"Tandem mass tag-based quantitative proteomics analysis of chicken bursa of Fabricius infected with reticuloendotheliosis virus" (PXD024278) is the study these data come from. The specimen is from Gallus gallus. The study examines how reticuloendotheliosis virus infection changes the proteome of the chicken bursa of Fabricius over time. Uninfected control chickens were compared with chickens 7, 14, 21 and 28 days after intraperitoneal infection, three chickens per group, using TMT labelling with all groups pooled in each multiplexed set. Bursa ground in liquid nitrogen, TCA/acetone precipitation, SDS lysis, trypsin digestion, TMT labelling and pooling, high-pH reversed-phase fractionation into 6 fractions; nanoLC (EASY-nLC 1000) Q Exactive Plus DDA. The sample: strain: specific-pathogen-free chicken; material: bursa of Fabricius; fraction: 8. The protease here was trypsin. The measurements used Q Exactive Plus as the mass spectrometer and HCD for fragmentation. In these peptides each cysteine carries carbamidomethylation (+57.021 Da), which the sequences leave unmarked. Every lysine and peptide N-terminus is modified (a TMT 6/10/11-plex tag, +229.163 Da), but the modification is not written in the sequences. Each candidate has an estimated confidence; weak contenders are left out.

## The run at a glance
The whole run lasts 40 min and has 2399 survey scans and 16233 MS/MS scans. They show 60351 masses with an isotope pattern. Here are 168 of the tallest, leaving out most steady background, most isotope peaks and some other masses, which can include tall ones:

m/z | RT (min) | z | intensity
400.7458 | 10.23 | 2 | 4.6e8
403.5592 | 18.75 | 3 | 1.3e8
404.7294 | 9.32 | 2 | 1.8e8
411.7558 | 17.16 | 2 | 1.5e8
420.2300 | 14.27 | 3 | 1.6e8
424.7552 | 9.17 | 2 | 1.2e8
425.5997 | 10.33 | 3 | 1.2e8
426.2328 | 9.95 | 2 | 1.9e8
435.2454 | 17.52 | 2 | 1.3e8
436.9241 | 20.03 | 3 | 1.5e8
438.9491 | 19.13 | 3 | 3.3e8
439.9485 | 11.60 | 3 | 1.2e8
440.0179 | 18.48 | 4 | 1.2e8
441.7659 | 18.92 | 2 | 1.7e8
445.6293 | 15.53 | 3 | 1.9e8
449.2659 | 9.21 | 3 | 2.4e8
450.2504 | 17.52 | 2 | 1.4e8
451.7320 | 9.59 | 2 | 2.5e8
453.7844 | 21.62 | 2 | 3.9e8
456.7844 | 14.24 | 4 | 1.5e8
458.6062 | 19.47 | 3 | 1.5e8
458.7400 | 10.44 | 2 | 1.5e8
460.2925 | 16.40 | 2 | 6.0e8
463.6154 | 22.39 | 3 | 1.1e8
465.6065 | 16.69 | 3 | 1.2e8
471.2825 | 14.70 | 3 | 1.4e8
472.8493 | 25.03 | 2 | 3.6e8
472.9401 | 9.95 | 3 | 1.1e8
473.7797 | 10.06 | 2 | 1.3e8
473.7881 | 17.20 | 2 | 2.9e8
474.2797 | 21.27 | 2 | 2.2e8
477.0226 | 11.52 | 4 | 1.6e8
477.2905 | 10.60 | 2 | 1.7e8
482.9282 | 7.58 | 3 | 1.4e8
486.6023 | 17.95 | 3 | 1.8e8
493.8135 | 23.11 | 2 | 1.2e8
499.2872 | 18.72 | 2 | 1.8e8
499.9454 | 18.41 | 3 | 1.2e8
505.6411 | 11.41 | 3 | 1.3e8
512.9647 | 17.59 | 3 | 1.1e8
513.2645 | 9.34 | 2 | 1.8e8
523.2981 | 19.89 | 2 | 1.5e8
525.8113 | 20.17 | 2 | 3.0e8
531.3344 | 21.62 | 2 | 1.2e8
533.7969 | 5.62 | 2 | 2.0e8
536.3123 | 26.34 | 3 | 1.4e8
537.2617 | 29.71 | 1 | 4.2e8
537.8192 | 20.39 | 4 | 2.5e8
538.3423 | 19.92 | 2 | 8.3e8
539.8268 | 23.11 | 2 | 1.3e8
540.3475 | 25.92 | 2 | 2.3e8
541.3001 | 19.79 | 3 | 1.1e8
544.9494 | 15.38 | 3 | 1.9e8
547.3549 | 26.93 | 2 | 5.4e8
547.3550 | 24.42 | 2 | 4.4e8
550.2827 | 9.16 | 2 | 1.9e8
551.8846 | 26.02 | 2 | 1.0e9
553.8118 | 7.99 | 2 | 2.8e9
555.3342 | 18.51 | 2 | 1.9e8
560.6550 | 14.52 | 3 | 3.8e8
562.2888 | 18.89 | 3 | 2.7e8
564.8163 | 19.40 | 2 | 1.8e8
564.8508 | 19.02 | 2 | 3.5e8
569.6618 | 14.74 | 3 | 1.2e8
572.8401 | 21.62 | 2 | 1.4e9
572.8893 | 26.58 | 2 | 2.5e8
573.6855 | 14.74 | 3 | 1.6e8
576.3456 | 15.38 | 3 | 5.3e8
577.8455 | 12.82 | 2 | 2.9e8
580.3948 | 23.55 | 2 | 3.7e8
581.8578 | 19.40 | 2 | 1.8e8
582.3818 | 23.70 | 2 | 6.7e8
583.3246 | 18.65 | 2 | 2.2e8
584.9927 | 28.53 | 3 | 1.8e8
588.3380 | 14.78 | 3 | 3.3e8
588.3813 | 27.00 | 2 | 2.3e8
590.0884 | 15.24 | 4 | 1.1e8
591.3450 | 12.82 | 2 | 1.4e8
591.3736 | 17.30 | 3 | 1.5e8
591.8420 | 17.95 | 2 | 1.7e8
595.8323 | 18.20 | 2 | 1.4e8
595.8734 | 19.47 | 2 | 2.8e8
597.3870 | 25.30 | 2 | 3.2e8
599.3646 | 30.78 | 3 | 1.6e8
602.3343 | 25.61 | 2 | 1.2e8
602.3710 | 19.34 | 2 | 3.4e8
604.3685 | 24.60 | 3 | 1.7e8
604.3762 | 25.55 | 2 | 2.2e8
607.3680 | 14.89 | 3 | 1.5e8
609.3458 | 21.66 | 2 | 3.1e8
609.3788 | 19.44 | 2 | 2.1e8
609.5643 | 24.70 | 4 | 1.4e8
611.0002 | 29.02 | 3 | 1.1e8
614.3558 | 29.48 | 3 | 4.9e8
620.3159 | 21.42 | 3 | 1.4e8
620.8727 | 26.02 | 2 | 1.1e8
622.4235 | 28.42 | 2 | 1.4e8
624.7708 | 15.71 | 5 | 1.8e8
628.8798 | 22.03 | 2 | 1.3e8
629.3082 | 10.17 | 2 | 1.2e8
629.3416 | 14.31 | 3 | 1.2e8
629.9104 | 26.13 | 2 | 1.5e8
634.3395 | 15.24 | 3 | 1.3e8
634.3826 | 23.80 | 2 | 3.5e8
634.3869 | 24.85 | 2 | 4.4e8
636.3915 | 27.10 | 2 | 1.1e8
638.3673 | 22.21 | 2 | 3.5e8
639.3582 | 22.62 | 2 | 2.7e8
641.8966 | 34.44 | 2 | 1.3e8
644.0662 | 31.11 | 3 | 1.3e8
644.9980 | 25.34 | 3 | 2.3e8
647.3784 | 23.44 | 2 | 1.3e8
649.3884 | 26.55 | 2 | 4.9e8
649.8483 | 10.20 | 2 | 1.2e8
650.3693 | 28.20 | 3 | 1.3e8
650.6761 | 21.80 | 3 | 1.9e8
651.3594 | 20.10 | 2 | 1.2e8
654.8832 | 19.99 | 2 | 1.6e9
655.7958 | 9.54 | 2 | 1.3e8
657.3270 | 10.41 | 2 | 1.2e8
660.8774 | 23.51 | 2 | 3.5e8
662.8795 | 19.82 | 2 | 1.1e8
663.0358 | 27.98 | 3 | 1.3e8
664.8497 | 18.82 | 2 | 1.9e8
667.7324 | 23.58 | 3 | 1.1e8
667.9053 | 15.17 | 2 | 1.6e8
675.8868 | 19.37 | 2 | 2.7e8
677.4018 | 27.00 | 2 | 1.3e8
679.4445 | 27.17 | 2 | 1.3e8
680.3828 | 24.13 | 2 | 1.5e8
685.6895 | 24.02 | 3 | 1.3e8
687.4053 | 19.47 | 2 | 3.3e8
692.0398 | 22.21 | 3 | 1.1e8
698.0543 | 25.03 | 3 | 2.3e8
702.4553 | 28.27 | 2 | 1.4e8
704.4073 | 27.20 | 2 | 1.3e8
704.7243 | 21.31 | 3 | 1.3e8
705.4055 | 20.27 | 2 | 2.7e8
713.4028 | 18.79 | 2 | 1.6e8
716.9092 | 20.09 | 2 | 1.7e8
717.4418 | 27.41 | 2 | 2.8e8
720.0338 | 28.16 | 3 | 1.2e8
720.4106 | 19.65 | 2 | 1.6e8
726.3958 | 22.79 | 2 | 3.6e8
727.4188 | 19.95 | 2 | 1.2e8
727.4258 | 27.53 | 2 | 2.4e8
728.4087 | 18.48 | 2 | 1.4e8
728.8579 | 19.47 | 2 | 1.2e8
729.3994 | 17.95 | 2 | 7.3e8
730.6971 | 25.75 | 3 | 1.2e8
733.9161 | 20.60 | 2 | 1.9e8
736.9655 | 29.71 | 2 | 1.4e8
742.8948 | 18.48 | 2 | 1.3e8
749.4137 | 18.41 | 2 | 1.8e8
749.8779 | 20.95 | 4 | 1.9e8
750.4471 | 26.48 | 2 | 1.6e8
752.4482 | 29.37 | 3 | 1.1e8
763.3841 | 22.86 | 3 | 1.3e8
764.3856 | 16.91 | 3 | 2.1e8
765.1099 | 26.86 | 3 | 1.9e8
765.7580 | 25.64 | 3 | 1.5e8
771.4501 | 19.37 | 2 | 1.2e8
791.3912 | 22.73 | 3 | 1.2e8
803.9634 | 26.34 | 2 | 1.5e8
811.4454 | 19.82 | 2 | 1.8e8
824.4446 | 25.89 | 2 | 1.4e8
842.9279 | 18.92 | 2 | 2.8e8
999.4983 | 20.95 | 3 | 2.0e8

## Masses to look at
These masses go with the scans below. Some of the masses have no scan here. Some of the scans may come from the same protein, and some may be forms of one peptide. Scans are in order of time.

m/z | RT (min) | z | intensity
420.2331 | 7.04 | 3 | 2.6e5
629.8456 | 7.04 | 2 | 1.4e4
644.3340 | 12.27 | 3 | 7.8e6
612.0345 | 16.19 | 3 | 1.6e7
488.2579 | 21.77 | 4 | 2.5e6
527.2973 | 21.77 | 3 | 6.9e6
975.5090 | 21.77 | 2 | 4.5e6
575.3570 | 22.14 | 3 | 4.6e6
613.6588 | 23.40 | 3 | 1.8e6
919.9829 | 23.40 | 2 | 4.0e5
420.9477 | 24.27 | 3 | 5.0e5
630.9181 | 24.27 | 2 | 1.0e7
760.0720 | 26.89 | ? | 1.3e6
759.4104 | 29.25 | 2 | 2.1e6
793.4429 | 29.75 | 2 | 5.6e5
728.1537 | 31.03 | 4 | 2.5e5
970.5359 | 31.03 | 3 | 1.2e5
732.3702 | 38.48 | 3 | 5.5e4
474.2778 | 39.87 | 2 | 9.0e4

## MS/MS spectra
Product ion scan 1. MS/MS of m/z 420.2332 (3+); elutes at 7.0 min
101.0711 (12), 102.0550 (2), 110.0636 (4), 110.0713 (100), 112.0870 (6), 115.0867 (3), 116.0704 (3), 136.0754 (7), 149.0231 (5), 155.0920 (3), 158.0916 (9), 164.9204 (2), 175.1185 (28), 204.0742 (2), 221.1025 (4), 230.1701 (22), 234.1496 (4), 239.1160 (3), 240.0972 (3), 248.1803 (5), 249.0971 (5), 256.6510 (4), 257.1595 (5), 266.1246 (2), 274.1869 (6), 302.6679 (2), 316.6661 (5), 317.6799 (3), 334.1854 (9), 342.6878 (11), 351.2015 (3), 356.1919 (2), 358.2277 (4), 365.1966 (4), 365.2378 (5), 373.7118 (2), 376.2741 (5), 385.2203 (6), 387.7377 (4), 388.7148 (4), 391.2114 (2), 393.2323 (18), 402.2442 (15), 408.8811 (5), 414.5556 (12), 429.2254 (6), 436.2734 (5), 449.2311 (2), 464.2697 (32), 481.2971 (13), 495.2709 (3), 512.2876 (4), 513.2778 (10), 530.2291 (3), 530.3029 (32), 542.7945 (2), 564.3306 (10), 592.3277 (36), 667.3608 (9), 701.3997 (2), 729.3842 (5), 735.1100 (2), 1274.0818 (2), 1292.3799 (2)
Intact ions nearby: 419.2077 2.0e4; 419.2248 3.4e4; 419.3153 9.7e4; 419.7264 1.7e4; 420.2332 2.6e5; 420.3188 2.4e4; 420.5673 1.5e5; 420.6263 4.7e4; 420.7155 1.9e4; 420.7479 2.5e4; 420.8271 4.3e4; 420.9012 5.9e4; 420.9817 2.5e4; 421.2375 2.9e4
Rank 1: YAQHQQVR (prob. 99%)
From: Small ribosomal subunit protein eS1 (RPS3A, A0A8V0XXX0)
What each peak is: 175.1185 y1; 274.1869 y2; 402.2442 y3; 530.3029 y4; 667.3608 y5; 334.1854 y5(2+); 393.2323 b1; 464.2697 b2; 592.3277 b3; 729.3842 b4; 365.1966 b4(2+); 429.2254 b5(2+); 542.7945 b7(2+); 158.0916 y1-NH3; 257.1595 y2-NH3; 385.2203 y3-NH3; 513.2778 y4-NH3; 356.1919 b4-H2O(2+); 365.2378 a1; 436.2734 a2; 564.3306 a3; 414.5556 p-NH3(3+); 266.1246 internal-QH; 101.0711 imm(Q); 110.0713 imm(H); 112.0870 imm(R-NH3); 136.0754 imm(Y); 230.1701 whole tag

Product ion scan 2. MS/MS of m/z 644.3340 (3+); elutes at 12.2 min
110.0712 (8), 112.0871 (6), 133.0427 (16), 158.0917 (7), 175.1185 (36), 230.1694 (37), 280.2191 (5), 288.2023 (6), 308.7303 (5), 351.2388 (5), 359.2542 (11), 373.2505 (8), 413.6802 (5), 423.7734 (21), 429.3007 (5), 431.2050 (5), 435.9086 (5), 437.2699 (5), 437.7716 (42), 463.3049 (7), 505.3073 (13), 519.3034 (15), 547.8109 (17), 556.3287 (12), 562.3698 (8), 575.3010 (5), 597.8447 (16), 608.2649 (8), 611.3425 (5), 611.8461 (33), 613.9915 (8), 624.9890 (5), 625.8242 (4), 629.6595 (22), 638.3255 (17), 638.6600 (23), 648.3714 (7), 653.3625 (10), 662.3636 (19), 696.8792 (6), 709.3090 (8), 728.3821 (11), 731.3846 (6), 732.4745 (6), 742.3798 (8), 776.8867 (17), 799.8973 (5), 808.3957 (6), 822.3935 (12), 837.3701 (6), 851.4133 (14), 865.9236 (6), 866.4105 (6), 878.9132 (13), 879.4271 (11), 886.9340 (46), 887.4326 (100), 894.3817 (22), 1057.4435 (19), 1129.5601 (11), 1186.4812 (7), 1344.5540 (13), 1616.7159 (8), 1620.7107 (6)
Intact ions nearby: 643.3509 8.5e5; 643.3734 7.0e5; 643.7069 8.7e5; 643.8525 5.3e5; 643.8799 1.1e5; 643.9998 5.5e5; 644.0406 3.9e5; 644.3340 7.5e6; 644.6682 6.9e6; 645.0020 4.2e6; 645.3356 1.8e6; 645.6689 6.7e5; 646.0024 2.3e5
Rank 1: KGTEYGQTCCLR (prob. 99%)
From: Bifunctional glutamate/proline--tRNA ligase (EPRS, A0A3Q2TSP8)
What each peak is: 175.1185 y1; 288.2023 y2; 608.2649 y4; 709.3090 y5; 837.3701 y6; 894.3817 y7; 1057.4435 y8; 1186.4812 y9; 1344.5540 y11; 373.2505 b3(2+); 437.7716 b4(2+); 519.3034 b5(2+); 547.8109 b6(2+); 611.8461 b7(2+); 662.3636 b8(2+); 742.3798 b9(2+); 822.3935 b10(2+); 158.0917 y1-NH3; 431.2050 y3-NH3; 653.3625 b8-H2O(2+); 638.3255 p-H2O(3+); 638.6600 p-NH3(3+); 112.0871 imm(R-NH3); 133.0427 imm(C(cam)); 230.1694 whole tag

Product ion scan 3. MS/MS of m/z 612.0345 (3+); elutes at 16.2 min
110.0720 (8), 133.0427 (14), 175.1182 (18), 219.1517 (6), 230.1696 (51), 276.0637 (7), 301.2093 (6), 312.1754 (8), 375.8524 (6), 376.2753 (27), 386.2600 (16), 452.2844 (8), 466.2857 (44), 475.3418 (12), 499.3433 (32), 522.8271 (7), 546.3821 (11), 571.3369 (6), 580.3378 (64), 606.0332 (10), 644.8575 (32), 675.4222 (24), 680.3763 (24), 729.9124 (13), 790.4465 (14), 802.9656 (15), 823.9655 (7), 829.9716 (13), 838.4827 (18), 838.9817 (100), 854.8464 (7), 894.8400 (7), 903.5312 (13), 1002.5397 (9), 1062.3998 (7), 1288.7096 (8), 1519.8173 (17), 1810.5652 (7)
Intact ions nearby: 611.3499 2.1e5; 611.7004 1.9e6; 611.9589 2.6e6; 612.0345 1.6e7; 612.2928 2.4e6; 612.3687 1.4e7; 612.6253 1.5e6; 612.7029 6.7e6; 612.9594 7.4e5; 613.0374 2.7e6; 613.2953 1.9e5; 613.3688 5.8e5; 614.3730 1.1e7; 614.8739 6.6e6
Rank 1: ASKGEIDEAVK (prob. 99%)
From: Bifunctional glutamate/proline--tRNA ligase (EPRS, A0A3Q2TSP8)
What each peak is: 376.2753 y1; 475.3418 y2; 546.3821 y3; 675.4222 y4; 790.4465 y5; 903.5312 y6; 301.2093 b1; 466.2857 b5(2+); 522.8271 b6(2+); 580.3378 b7(2+); 1288.7096 b8; 644.8575 b8(2+); 680.3763 b9(2+); 729.9124 b10(2+); 571.3369 b7-H2O(2+); 606.0332 p-H2O(3+); 230.1696 whole tag

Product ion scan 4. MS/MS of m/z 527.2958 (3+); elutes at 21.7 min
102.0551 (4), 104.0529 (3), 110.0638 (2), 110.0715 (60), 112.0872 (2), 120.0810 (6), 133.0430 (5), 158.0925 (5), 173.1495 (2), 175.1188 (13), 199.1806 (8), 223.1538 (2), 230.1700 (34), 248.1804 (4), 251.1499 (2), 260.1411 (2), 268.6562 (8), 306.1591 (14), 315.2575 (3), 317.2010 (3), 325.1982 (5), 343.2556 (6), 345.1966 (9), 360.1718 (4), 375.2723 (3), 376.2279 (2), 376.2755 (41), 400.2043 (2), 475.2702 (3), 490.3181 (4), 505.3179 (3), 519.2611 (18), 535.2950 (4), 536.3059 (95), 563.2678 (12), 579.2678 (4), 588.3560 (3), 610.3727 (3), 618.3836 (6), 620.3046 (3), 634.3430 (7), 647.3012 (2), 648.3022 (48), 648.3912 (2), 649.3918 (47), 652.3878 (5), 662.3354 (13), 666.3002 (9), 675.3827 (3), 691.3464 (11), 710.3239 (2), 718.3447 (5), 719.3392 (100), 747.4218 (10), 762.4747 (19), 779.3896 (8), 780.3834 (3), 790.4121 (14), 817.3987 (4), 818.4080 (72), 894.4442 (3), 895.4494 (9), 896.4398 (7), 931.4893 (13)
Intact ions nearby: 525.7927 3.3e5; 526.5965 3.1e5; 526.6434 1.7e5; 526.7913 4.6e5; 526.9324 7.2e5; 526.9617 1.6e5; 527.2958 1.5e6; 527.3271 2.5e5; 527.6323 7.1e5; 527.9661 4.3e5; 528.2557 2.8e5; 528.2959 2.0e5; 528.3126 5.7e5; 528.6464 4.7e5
Rank 1: SSDEAVILCK (prob. 99%)
From: 26S proteasome non-ATPase regulatory subunit 13 (PSMD13, P84169)
What each peak is: 376.2755 y1; 536.3059 y2; 268.6562 y2(2+); 649.3918 y3; 325.1982 y3(2+); 762.4747 y4; 317.2010 b1; 519.2611 b3; 648.3022 b4; 719.3392 b5; 818.4080 b6; 931.4893 b7; 260.1411 y2-NH3(2+); 620.3046 a4; 691.3464 a5; 790.4121 a6; 102.0551 imm(E); 133.0430 imm(C(cam)); 230.1700 whole tag

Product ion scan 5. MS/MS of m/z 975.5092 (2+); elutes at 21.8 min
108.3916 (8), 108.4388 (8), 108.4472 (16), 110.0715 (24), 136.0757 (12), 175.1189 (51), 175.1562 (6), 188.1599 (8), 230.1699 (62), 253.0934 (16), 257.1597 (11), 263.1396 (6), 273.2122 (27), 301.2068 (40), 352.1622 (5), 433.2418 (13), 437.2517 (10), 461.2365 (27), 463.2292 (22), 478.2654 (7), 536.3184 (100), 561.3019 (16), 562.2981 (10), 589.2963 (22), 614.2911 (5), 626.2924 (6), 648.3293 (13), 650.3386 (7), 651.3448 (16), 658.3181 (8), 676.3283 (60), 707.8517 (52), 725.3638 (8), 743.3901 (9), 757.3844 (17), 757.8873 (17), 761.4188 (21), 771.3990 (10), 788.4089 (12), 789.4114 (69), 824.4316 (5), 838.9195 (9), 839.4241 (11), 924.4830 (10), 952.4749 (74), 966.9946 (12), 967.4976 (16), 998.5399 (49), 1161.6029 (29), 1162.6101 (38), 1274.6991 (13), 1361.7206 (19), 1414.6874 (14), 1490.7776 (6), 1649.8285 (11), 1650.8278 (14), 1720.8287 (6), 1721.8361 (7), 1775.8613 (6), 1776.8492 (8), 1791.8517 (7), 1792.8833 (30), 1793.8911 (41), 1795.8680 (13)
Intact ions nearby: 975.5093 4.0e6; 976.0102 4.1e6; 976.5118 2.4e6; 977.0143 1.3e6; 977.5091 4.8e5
Rank 1: ACQSIYPLHDVYVR (prob. 99%)
From: Small ribosomal subunit protein eS1 (RPS3A, A0A8V0XXX0)
What each peak is: 175.1189 y1; 437.2517 y3; 536.3184 y4; 651.3448 y5; 788.4089 y6; 998.5399 y8; 1161.6029 y9; 1274.6991 y10; 1361.7206 y11; 301.2068 b1; 461.2365 b2; 589.2963 b3; 676.3283 b4; 789.4114 b5; 952.4749 b6; 1162.6101 b8; 650.3386 b9(2+); 1414.6874 b10; 707.8517 b10(2+); 757.3844 b11(2+); 838.9195 b12(2+); 257.1597 y2-NH3; 658.3181 b4-H2O; 771.3990 b5-H2O; 273.2122 a1; 433.2418 a2; 561.3019 a3; 648.3293 a4; 761.4188 a5; 924.4830 a6; 966.9946 p-NH3(2+); 253.0934 internal-HD; 263.1396 internal-VY; 352.1622 internal-HDV; 463.2292 internal-PLHD; 562.2981 internal-PLHDV; 725.3638 internal-PLHDVY; 110.0715 imm(H); 136.0757 imm(Y); 230.1699 whole tag; 757.8873 b11(2+) 13C; 839.4241 b12(2+) 13C; 967.4976 p-NH3(2+) 13C

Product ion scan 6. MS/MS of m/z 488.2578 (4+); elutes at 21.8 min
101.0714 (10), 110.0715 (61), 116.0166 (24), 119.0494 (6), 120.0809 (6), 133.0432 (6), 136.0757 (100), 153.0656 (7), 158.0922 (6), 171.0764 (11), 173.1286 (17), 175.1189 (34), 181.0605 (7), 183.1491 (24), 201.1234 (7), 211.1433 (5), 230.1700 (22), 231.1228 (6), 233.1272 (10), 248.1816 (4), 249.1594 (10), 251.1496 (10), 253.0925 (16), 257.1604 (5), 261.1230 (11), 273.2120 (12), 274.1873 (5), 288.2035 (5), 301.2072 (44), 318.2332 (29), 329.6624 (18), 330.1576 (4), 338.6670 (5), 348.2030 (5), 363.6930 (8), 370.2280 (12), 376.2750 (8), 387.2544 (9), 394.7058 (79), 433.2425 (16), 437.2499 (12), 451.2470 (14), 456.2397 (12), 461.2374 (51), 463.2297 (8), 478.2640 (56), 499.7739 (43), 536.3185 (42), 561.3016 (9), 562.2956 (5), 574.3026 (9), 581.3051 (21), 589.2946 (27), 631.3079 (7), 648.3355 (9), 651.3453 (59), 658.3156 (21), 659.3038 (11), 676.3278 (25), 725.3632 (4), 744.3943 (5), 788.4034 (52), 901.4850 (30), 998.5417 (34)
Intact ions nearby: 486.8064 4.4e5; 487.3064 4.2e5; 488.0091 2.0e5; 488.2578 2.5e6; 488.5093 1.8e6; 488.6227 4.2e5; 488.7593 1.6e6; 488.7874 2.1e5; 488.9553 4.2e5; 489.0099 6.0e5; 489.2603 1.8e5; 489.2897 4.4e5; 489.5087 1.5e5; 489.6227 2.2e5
The same neutral mass as scan 5, at another charge and at about the same time. Recurring here: that scan's b3, b4, y1, y3, y4, y5, y6 and y8.
Rank 1: ACQSIYPLHDVYVR (prob. 99%)
From: Small ribosomal subunit protein eS1 (RPS3A, A0A8V0XXX0)
What each peak is: 175.1189 y1; 274.1873 y2; 437.2499 y3; 536.3185 y4; 651.3453 y5; 788.4034 y6; 394.7058 y6(2+); 901.4850 y7; 451.2470 y7(2+); 998.5417 y8; 499.7739 y8(2+); 581.3051 y9(2+); 301.2072 b1; 461.2374 b2; 589.2946 b3; 676.3278 b4; 158.0922 y1-NH3; 257.1604 y2-NH3; 658.3156 b4-H2O; 659.3038 b4-NH3; 273.2120 a1; 433.2425 a2; 561.3016 a3; 648.3355 a4; 173.1286 internal-SI-CO; 183.1491 internal-PL-CO; 201.1234 internal-SI; 211.1433 internal-PL; 233.1272 internal-YP-CO; 251.1496 internal-LH; 253.0925 internal-HD; 261.1230 internal-YP; 348.2030 internal-PLH; 463.2297 internal-PLHD; 562.2956 internal-PLHDV; 725.3632 internal-PLHDVY; 101.0714 imm(Q); 110.0715 imm(H); 133.0432 imm(C(cam)); 136.0757 imm(Y); 230.1700 whole tag

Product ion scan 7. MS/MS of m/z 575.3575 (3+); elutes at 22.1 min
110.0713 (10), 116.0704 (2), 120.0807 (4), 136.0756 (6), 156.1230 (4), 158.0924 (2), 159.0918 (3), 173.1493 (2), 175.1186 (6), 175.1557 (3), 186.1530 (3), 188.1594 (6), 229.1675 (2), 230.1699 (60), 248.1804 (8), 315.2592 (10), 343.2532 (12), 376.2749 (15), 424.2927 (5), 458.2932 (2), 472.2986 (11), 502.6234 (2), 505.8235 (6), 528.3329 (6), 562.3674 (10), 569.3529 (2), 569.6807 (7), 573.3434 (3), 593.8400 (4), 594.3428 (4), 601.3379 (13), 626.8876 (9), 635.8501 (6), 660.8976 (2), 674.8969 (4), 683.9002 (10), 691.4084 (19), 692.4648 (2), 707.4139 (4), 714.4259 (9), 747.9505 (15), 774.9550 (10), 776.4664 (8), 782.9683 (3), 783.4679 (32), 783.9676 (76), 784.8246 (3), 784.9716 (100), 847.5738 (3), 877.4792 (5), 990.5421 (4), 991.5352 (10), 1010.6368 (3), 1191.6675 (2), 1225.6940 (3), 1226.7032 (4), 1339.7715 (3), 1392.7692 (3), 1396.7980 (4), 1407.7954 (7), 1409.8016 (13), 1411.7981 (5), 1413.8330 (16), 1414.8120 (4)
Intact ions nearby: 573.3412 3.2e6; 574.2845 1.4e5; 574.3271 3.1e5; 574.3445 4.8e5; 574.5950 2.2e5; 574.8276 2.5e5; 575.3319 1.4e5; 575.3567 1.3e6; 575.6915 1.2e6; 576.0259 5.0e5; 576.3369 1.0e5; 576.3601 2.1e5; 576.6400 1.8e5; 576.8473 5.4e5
Rank 1: LEELYNKK (prob. 99%)
From: 26S proteasome non-ATPase regulatory subunit 13 (PSMD13, P84169)
What each peak is: 376.2749 y1; 847.5738 y3; 424.2927 y3(2+); 1010.6368 y4; 505.8235 y4(2+); 562.3674 y5(2+); 626.8876 y6(2+); 691.4084 y7(2+); 343.2532 b1; 472.2986 b2; 601.3379 b3; 714.4259 b4; 877.4792 b5; 991.5352 b6; 674.8969 b7(2+); 315.2592 a1; 573.3434 a3; 569.3529 p-H2O(3+); 569.6807 p-NH3(3+); 136.0756 imm(Y); 230.1699 whole tag

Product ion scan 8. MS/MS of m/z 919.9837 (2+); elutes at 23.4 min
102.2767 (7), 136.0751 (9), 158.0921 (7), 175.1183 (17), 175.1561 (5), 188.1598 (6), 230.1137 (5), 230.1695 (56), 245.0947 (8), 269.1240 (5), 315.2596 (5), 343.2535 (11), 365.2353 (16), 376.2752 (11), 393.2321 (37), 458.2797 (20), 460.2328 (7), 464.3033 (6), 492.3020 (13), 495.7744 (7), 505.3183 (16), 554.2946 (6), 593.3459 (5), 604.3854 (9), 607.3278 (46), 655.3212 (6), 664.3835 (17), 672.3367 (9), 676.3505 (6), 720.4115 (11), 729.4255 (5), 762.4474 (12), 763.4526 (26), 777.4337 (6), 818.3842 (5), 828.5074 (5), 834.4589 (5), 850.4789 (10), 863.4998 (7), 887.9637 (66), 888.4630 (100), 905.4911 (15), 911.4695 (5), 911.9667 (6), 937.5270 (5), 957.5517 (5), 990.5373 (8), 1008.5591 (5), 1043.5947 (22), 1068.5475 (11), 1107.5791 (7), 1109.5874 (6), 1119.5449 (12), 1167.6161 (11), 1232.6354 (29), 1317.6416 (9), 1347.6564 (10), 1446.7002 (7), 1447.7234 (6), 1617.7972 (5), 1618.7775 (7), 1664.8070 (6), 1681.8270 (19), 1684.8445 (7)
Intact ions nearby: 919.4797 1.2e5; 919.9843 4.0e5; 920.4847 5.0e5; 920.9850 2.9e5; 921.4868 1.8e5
Rank 1: YVDLGGAYVGPTQNR (prob. 99%)
From: Amine oxidase (MAOB, A0A1D5PI43)
What each peak is: 175.1183 y1; 672.3367 y6; 1119.5449 y11; 1232.6354 y12; 1347.6564 y13; 393.2321 b1; 492.3020 b2; 607.3278 b3; 720.4115 b4; 777.4337 b5; 834.4589 b6; 905.4911 b7; 1068.5475 b8; 1167.6161 b9; 158.0921 y1-NH3; 655.3212 y6-NH3; 365.2353 a1; 464.3033 a2; 911.4695 p-NH3(2+); 136.0751 imm(Y); 230.1695 whole tag; 911.9667 p-NH3(2+) 13C

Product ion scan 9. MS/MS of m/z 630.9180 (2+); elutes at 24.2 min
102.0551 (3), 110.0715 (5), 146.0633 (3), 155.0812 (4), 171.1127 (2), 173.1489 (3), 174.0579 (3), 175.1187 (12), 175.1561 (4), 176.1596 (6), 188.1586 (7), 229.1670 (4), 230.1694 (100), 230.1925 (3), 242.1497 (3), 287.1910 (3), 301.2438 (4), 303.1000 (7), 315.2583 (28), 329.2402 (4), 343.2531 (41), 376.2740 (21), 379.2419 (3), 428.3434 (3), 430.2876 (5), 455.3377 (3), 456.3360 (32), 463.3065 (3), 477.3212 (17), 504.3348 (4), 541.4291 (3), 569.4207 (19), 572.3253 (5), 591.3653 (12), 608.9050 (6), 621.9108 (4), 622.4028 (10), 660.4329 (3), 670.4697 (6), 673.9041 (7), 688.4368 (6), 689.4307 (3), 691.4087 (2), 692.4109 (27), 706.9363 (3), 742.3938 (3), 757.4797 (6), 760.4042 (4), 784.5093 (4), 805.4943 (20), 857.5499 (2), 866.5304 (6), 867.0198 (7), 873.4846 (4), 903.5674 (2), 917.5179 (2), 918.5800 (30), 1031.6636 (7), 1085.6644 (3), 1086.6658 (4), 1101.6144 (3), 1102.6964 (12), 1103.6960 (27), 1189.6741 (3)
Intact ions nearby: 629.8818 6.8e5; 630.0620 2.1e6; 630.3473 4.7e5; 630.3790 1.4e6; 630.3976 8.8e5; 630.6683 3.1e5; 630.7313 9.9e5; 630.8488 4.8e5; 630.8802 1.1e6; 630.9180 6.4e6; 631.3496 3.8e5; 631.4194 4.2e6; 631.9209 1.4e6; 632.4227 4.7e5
Rank 1: ILLTNTK (prob. 99%)
From: Mevalonate kinase (MVK, A0A8V0ZEQ7)
What each peak is: 376.2740 y1; 477.3212 y2; 591.3653 y3; 692.4109 y4; 805.4943 y5; 918.5800 y6; 343.2531 b1; 456.3360 b2; 569.4207 b3; 670.4697 b4; 784.5093 b5; 315.2583 a1; 428.3434 a2; 541.4291 a3; 621.9108 p-H2O(2+); 622.4028 p-NH3(2+); 230.1694 whole tag

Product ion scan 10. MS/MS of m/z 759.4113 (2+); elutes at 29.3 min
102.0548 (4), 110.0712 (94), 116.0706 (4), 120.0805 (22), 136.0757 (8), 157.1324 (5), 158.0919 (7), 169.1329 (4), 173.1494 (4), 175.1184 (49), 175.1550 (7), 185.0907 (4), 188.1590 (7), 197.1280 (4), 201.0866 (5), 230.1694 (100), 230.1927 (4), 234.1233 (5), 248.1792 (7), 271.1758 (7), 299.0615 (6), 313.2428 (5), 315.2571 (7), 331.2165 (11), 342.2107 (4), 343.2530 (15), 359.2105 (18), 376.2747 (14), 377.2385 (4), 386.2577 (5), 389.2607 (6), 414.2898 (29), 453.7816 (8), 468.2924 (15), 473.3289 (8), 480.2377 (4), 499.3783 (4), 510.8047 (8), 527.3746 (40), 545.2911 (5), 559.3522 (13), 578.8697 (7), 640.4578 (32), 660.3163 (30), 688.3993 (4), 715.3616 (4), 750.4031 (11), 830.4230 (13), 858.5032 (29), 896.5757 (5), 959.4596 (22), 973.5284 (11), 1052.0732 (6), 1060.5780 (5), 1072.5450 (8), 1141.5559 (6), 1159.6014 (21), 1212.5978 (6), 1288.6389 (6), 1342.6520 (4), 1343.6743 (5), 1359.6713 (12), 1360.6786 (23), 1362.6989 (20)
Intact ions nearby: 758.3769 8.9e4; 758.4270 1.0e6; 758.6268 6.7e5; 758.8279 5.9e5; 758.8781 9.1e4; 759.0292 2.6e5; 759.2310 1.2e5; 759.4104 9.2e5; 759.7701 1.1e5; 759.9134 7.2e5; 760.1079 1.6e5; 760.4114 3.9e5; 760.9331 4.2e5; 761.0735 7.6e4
Rank 1: EWDVAELSALR (prob. 99%)
From: Mevalonate kinase (MVK, A0A8V0ZEQ7)
What each peak is: 175.1184 y1; 559.3522 y5; 688.3993 y6; 858.5032 y8; 973.5284 y9; 359.2105 b1; 545.2911 b2; 660.3163 b3; 830.4230 b5; 959.4596 b6; 1072.5450 b7; 158.0919 y1-NH3; 271.1758 y2-NH3; 342.2107 y3-NH3; 1141.5559 b8-H2O; 1212.5978 b9-H2O; 331.2165 a1; 750.4031 p-H2O(2+); 102.0548 imm(E); 230.1694 whole tag

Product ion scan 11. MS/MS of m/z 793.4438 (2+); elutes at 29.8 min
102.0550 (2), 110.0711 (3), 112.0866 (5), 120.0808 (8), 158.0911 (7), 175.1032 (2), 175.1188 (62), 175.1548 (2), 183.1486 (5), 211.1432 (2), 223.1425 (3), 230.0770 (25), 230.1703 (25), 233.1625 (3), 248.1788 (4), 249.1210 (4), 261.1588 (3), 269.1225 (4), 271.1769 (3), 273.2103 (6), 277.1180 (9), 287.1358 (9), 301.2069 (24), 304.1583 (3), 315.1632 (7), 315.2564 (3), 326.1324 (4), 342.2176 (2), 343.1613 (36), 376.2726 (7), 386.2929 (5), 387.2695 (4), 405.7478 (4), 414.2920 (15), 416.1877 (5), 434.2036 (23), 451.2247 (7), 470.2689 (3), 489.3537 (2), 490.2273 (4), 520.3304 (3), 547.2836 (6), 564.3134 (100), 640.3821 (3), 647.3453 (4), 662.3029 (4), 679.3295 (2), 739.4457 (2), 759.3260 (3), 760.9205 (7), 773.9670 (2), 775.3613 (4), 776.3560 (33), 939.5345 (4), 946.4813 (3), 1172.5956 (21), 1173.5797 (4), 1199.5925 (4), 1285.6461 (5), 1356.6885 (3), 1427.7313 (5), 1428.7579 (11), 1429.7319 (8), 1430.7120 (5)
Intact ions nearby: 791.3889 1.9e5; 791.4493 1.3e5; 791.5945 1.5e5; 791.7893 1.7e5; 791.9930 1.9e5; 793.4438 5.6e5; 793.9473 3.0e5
Rank 1: ALPEVAEMEVLR (prob. 80%)
From: Cytoskeleton associated protein 2 like (CKAP2L, A0A8V0Z799), if the peptide is right
What each peak is: 175.1188 y1; 387.2695 y3; 647.3453 y5; 1172.5956 y10; 301.2069 b1; 414.2920 b2; 640.3821 b4; 739.4457 b5; 939.5345 b7; 158.0911 y1-NH3; 271.1769 y2-NH3; 273.2103 a1; 386.2929 a2; 102.0550 imm(E); 112.0866 imm(R-NH3); 230.1703 whole tag

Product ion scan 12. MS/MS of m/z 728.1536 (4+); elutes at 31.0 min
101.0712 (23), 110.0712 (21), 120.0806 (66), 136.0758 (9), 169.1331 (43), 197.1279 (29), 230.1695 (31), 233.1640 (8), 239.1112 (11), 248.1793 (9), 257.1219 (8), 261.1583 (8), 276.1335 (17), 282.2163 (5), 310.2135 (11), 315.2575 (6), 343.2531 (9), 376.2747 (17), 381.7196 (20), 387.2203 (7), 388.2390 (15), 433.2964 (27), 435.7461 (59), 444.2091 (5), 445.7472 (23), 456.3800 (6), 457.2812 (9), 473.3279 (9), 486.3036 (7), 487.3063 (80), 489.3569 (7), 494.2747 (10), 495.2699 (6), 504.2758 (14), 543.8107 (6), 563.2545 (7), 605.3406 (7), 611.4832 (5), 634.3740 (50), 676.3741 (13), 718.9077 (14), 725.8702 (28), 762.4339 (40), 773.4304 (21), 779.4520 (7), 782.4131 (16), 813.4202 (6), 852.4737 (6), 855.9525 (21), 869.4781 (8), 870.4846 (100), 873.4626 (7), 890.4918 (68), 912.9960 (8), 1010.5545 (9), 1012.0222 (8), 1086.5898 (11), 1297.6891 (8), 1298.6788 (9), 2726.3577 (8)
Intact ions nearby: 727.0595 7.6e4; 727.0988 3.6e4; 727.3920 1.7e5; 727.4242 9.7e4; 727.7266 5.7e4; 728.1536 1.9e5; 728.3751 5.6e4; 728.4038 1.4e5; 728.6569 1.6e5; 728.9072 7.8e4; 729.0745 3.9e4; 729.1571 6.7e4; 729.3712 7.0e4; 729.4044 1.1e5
Rank 1: SAVFQQPVIFLGADVTHPPAGDGK (prob. 99%)
From: Protein argonaute-1 (AGO1, A0A1D5PXD8)
What each peak is: 376.2747 y1; 433.2964 y2; 605.3406 y4; 676.3741 y5; 773.4304 y6; 387.2203 y6(2+); 870.4846 y7; 435.7461 y7(2+); 504.2758 y8(2+); 725.8702 y13(2+); 782.4131 y14(2+); 855.9525 y15(2+); 1010.5545 y18(2+); 388.2390 b2; 487.3063 b3; 634.3740 b4; 762.4339 b5; 890.4918 b6; 852.4737 y7-H2O; 495.2699 y8-H2O(2+); 873.4626 b6-NH3; 169.1331 internal-PV-CO; 197.1279 internal-PV; 233.1640 internal-IF-CO; 239.1112 internal-TH; 257.1219 internal-QQ; 261.1583 internal-IF; 276.1335 internal-FQ; 310.2135 internal-PVI; 457.2812 internal-PVIF; 101.0712 imm(Q); 110.0712 imm(H); 120.0806 imm(F); 230.1695 whole tag

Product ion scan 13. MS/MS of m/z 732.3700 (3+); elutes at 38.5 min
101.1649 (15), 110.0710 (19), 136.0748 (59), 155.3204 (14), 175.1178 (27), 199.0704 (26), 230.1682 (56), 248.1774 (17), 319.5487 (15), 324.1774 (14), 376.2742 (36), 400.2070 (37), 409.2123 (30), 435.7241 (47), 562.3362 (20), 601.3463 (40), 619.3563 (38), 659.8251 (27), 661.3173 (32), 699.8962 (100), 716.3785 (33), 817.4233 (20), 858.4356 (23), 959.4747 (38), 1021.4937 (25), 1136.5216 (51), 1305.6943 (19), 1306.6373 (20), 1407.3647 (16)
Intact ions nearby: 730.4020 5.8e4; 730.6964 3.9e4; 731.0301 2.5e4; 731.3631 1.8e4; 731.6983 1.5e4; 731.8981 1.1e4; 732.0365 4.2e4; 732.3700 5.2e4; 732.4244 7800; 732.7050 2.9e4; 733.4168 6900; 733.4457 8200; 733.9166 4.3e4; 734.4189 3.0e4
Rank 1: no reliable match

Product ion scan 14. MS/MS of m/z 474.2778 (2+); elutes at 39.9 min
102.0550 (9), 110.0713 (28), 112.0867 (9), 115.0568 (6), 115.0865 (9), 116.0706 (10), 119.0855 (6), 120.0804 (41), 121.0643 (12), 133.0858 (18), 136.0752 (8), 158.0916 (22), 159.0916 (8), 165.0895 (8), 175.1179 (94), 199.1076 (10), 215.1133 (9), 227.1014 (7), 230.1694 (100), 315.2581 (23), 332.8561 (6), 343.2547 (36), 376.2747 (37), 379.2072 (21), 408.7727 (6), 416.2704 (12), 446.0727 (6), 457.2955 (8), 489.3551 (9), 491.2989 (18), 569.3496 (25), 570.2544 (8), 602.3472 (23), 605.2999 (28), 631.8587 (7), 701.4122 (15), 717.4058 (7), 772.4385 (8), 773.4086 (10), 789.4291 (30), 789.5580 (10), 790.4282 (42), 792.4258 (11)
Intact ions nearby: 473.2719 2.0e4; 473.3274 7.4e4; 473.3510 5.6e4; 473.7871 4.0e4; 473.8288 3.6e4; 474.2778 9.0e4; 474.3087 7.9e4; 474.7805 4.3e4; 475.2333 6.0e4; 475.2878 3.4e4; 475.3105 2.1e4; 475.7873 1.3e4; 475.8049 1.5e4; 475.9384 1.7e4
Rank 1: not identified

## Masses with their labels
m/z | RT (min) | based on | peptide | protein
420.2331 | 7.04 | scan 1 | YAQHQQVR | RPS3A
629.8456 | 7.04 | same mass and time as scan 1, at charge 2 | YAQHQQVR | RPS3A
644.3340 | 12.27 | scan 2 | KGTEYGQTCCLR | EPRS
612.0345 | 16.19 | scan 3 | ASKGEIDEAVK | EPRS
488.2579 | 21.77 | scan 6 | ACQSIYPLHDVYVR | RPS3A
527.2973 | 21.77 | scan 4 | SSDEAVILCK | PSMD13
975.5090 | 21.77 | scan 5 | ACQSIYPLHDVYVR | RPS3A
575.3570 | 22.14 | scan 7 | LEELYNKK | PSMD13
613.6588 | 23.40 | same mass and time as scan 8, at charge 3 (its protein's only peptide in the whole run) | YVDLGGAYVGPTQNR | MAOB (rests on one peptide)
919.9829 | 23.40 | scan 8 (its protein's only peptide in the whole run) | YVDLGGAYVGPTQNR | MAOB (rests on one peptide)
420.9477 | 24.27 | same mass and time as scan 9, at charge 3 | ILLTNTK | MVK
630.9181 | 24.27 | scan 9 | ILLTNTK | MVK
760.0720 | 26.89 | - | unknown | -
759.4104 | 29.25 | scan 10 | EWDVAELSALR | MVK
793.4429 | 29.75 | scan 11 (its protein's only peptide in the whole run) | ALPEVAEMEVLR (uncertain) | CKAP2L, if the peptide is right (rests on one peptide)
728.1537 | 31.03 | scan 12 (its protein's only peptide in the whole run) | SAVFQQPVIFLGADVTHPPAGDGK | AGO1 (rests on one peptide)
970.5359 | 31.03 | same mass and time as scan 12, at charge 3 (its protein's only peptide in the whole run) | SAVFQQPVIFLGADVTHPPAGDGK | AGO1 (rests on one peptide)
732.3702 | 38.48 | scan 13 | unknown | -
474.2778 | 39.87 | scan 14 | unknown | -

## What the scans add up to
- Scans 1, 5 and 6: 2 peptides of Small ribosomal subunit protein eS1 (RPS3A, A0A8V0XXX0). These scans cover residues 155-162 and 200-213 of its 294 residues.
- Scans 2 and 3: 2 peptides of Bifunctional glutamate/proline--tRNA ligase (EPRS, A0A3Q2TSP8). These scans cover residues 328-339 and 1022-1032 of its 1689 residues.
- Scans 4 and 7: 2 peptides of 26S proteasome non-ATPase regulatory subunit 13 (PSMD13, P84169). These scans cover residues 25-32 and 106-115 of its 376 residues.
- Scans 9 and 10: 2 peptides of Mevalonate kinase (MVK, A0A8V0ZEQ7). These scans cover residues 61-71 and 243-249 of its 407 residues.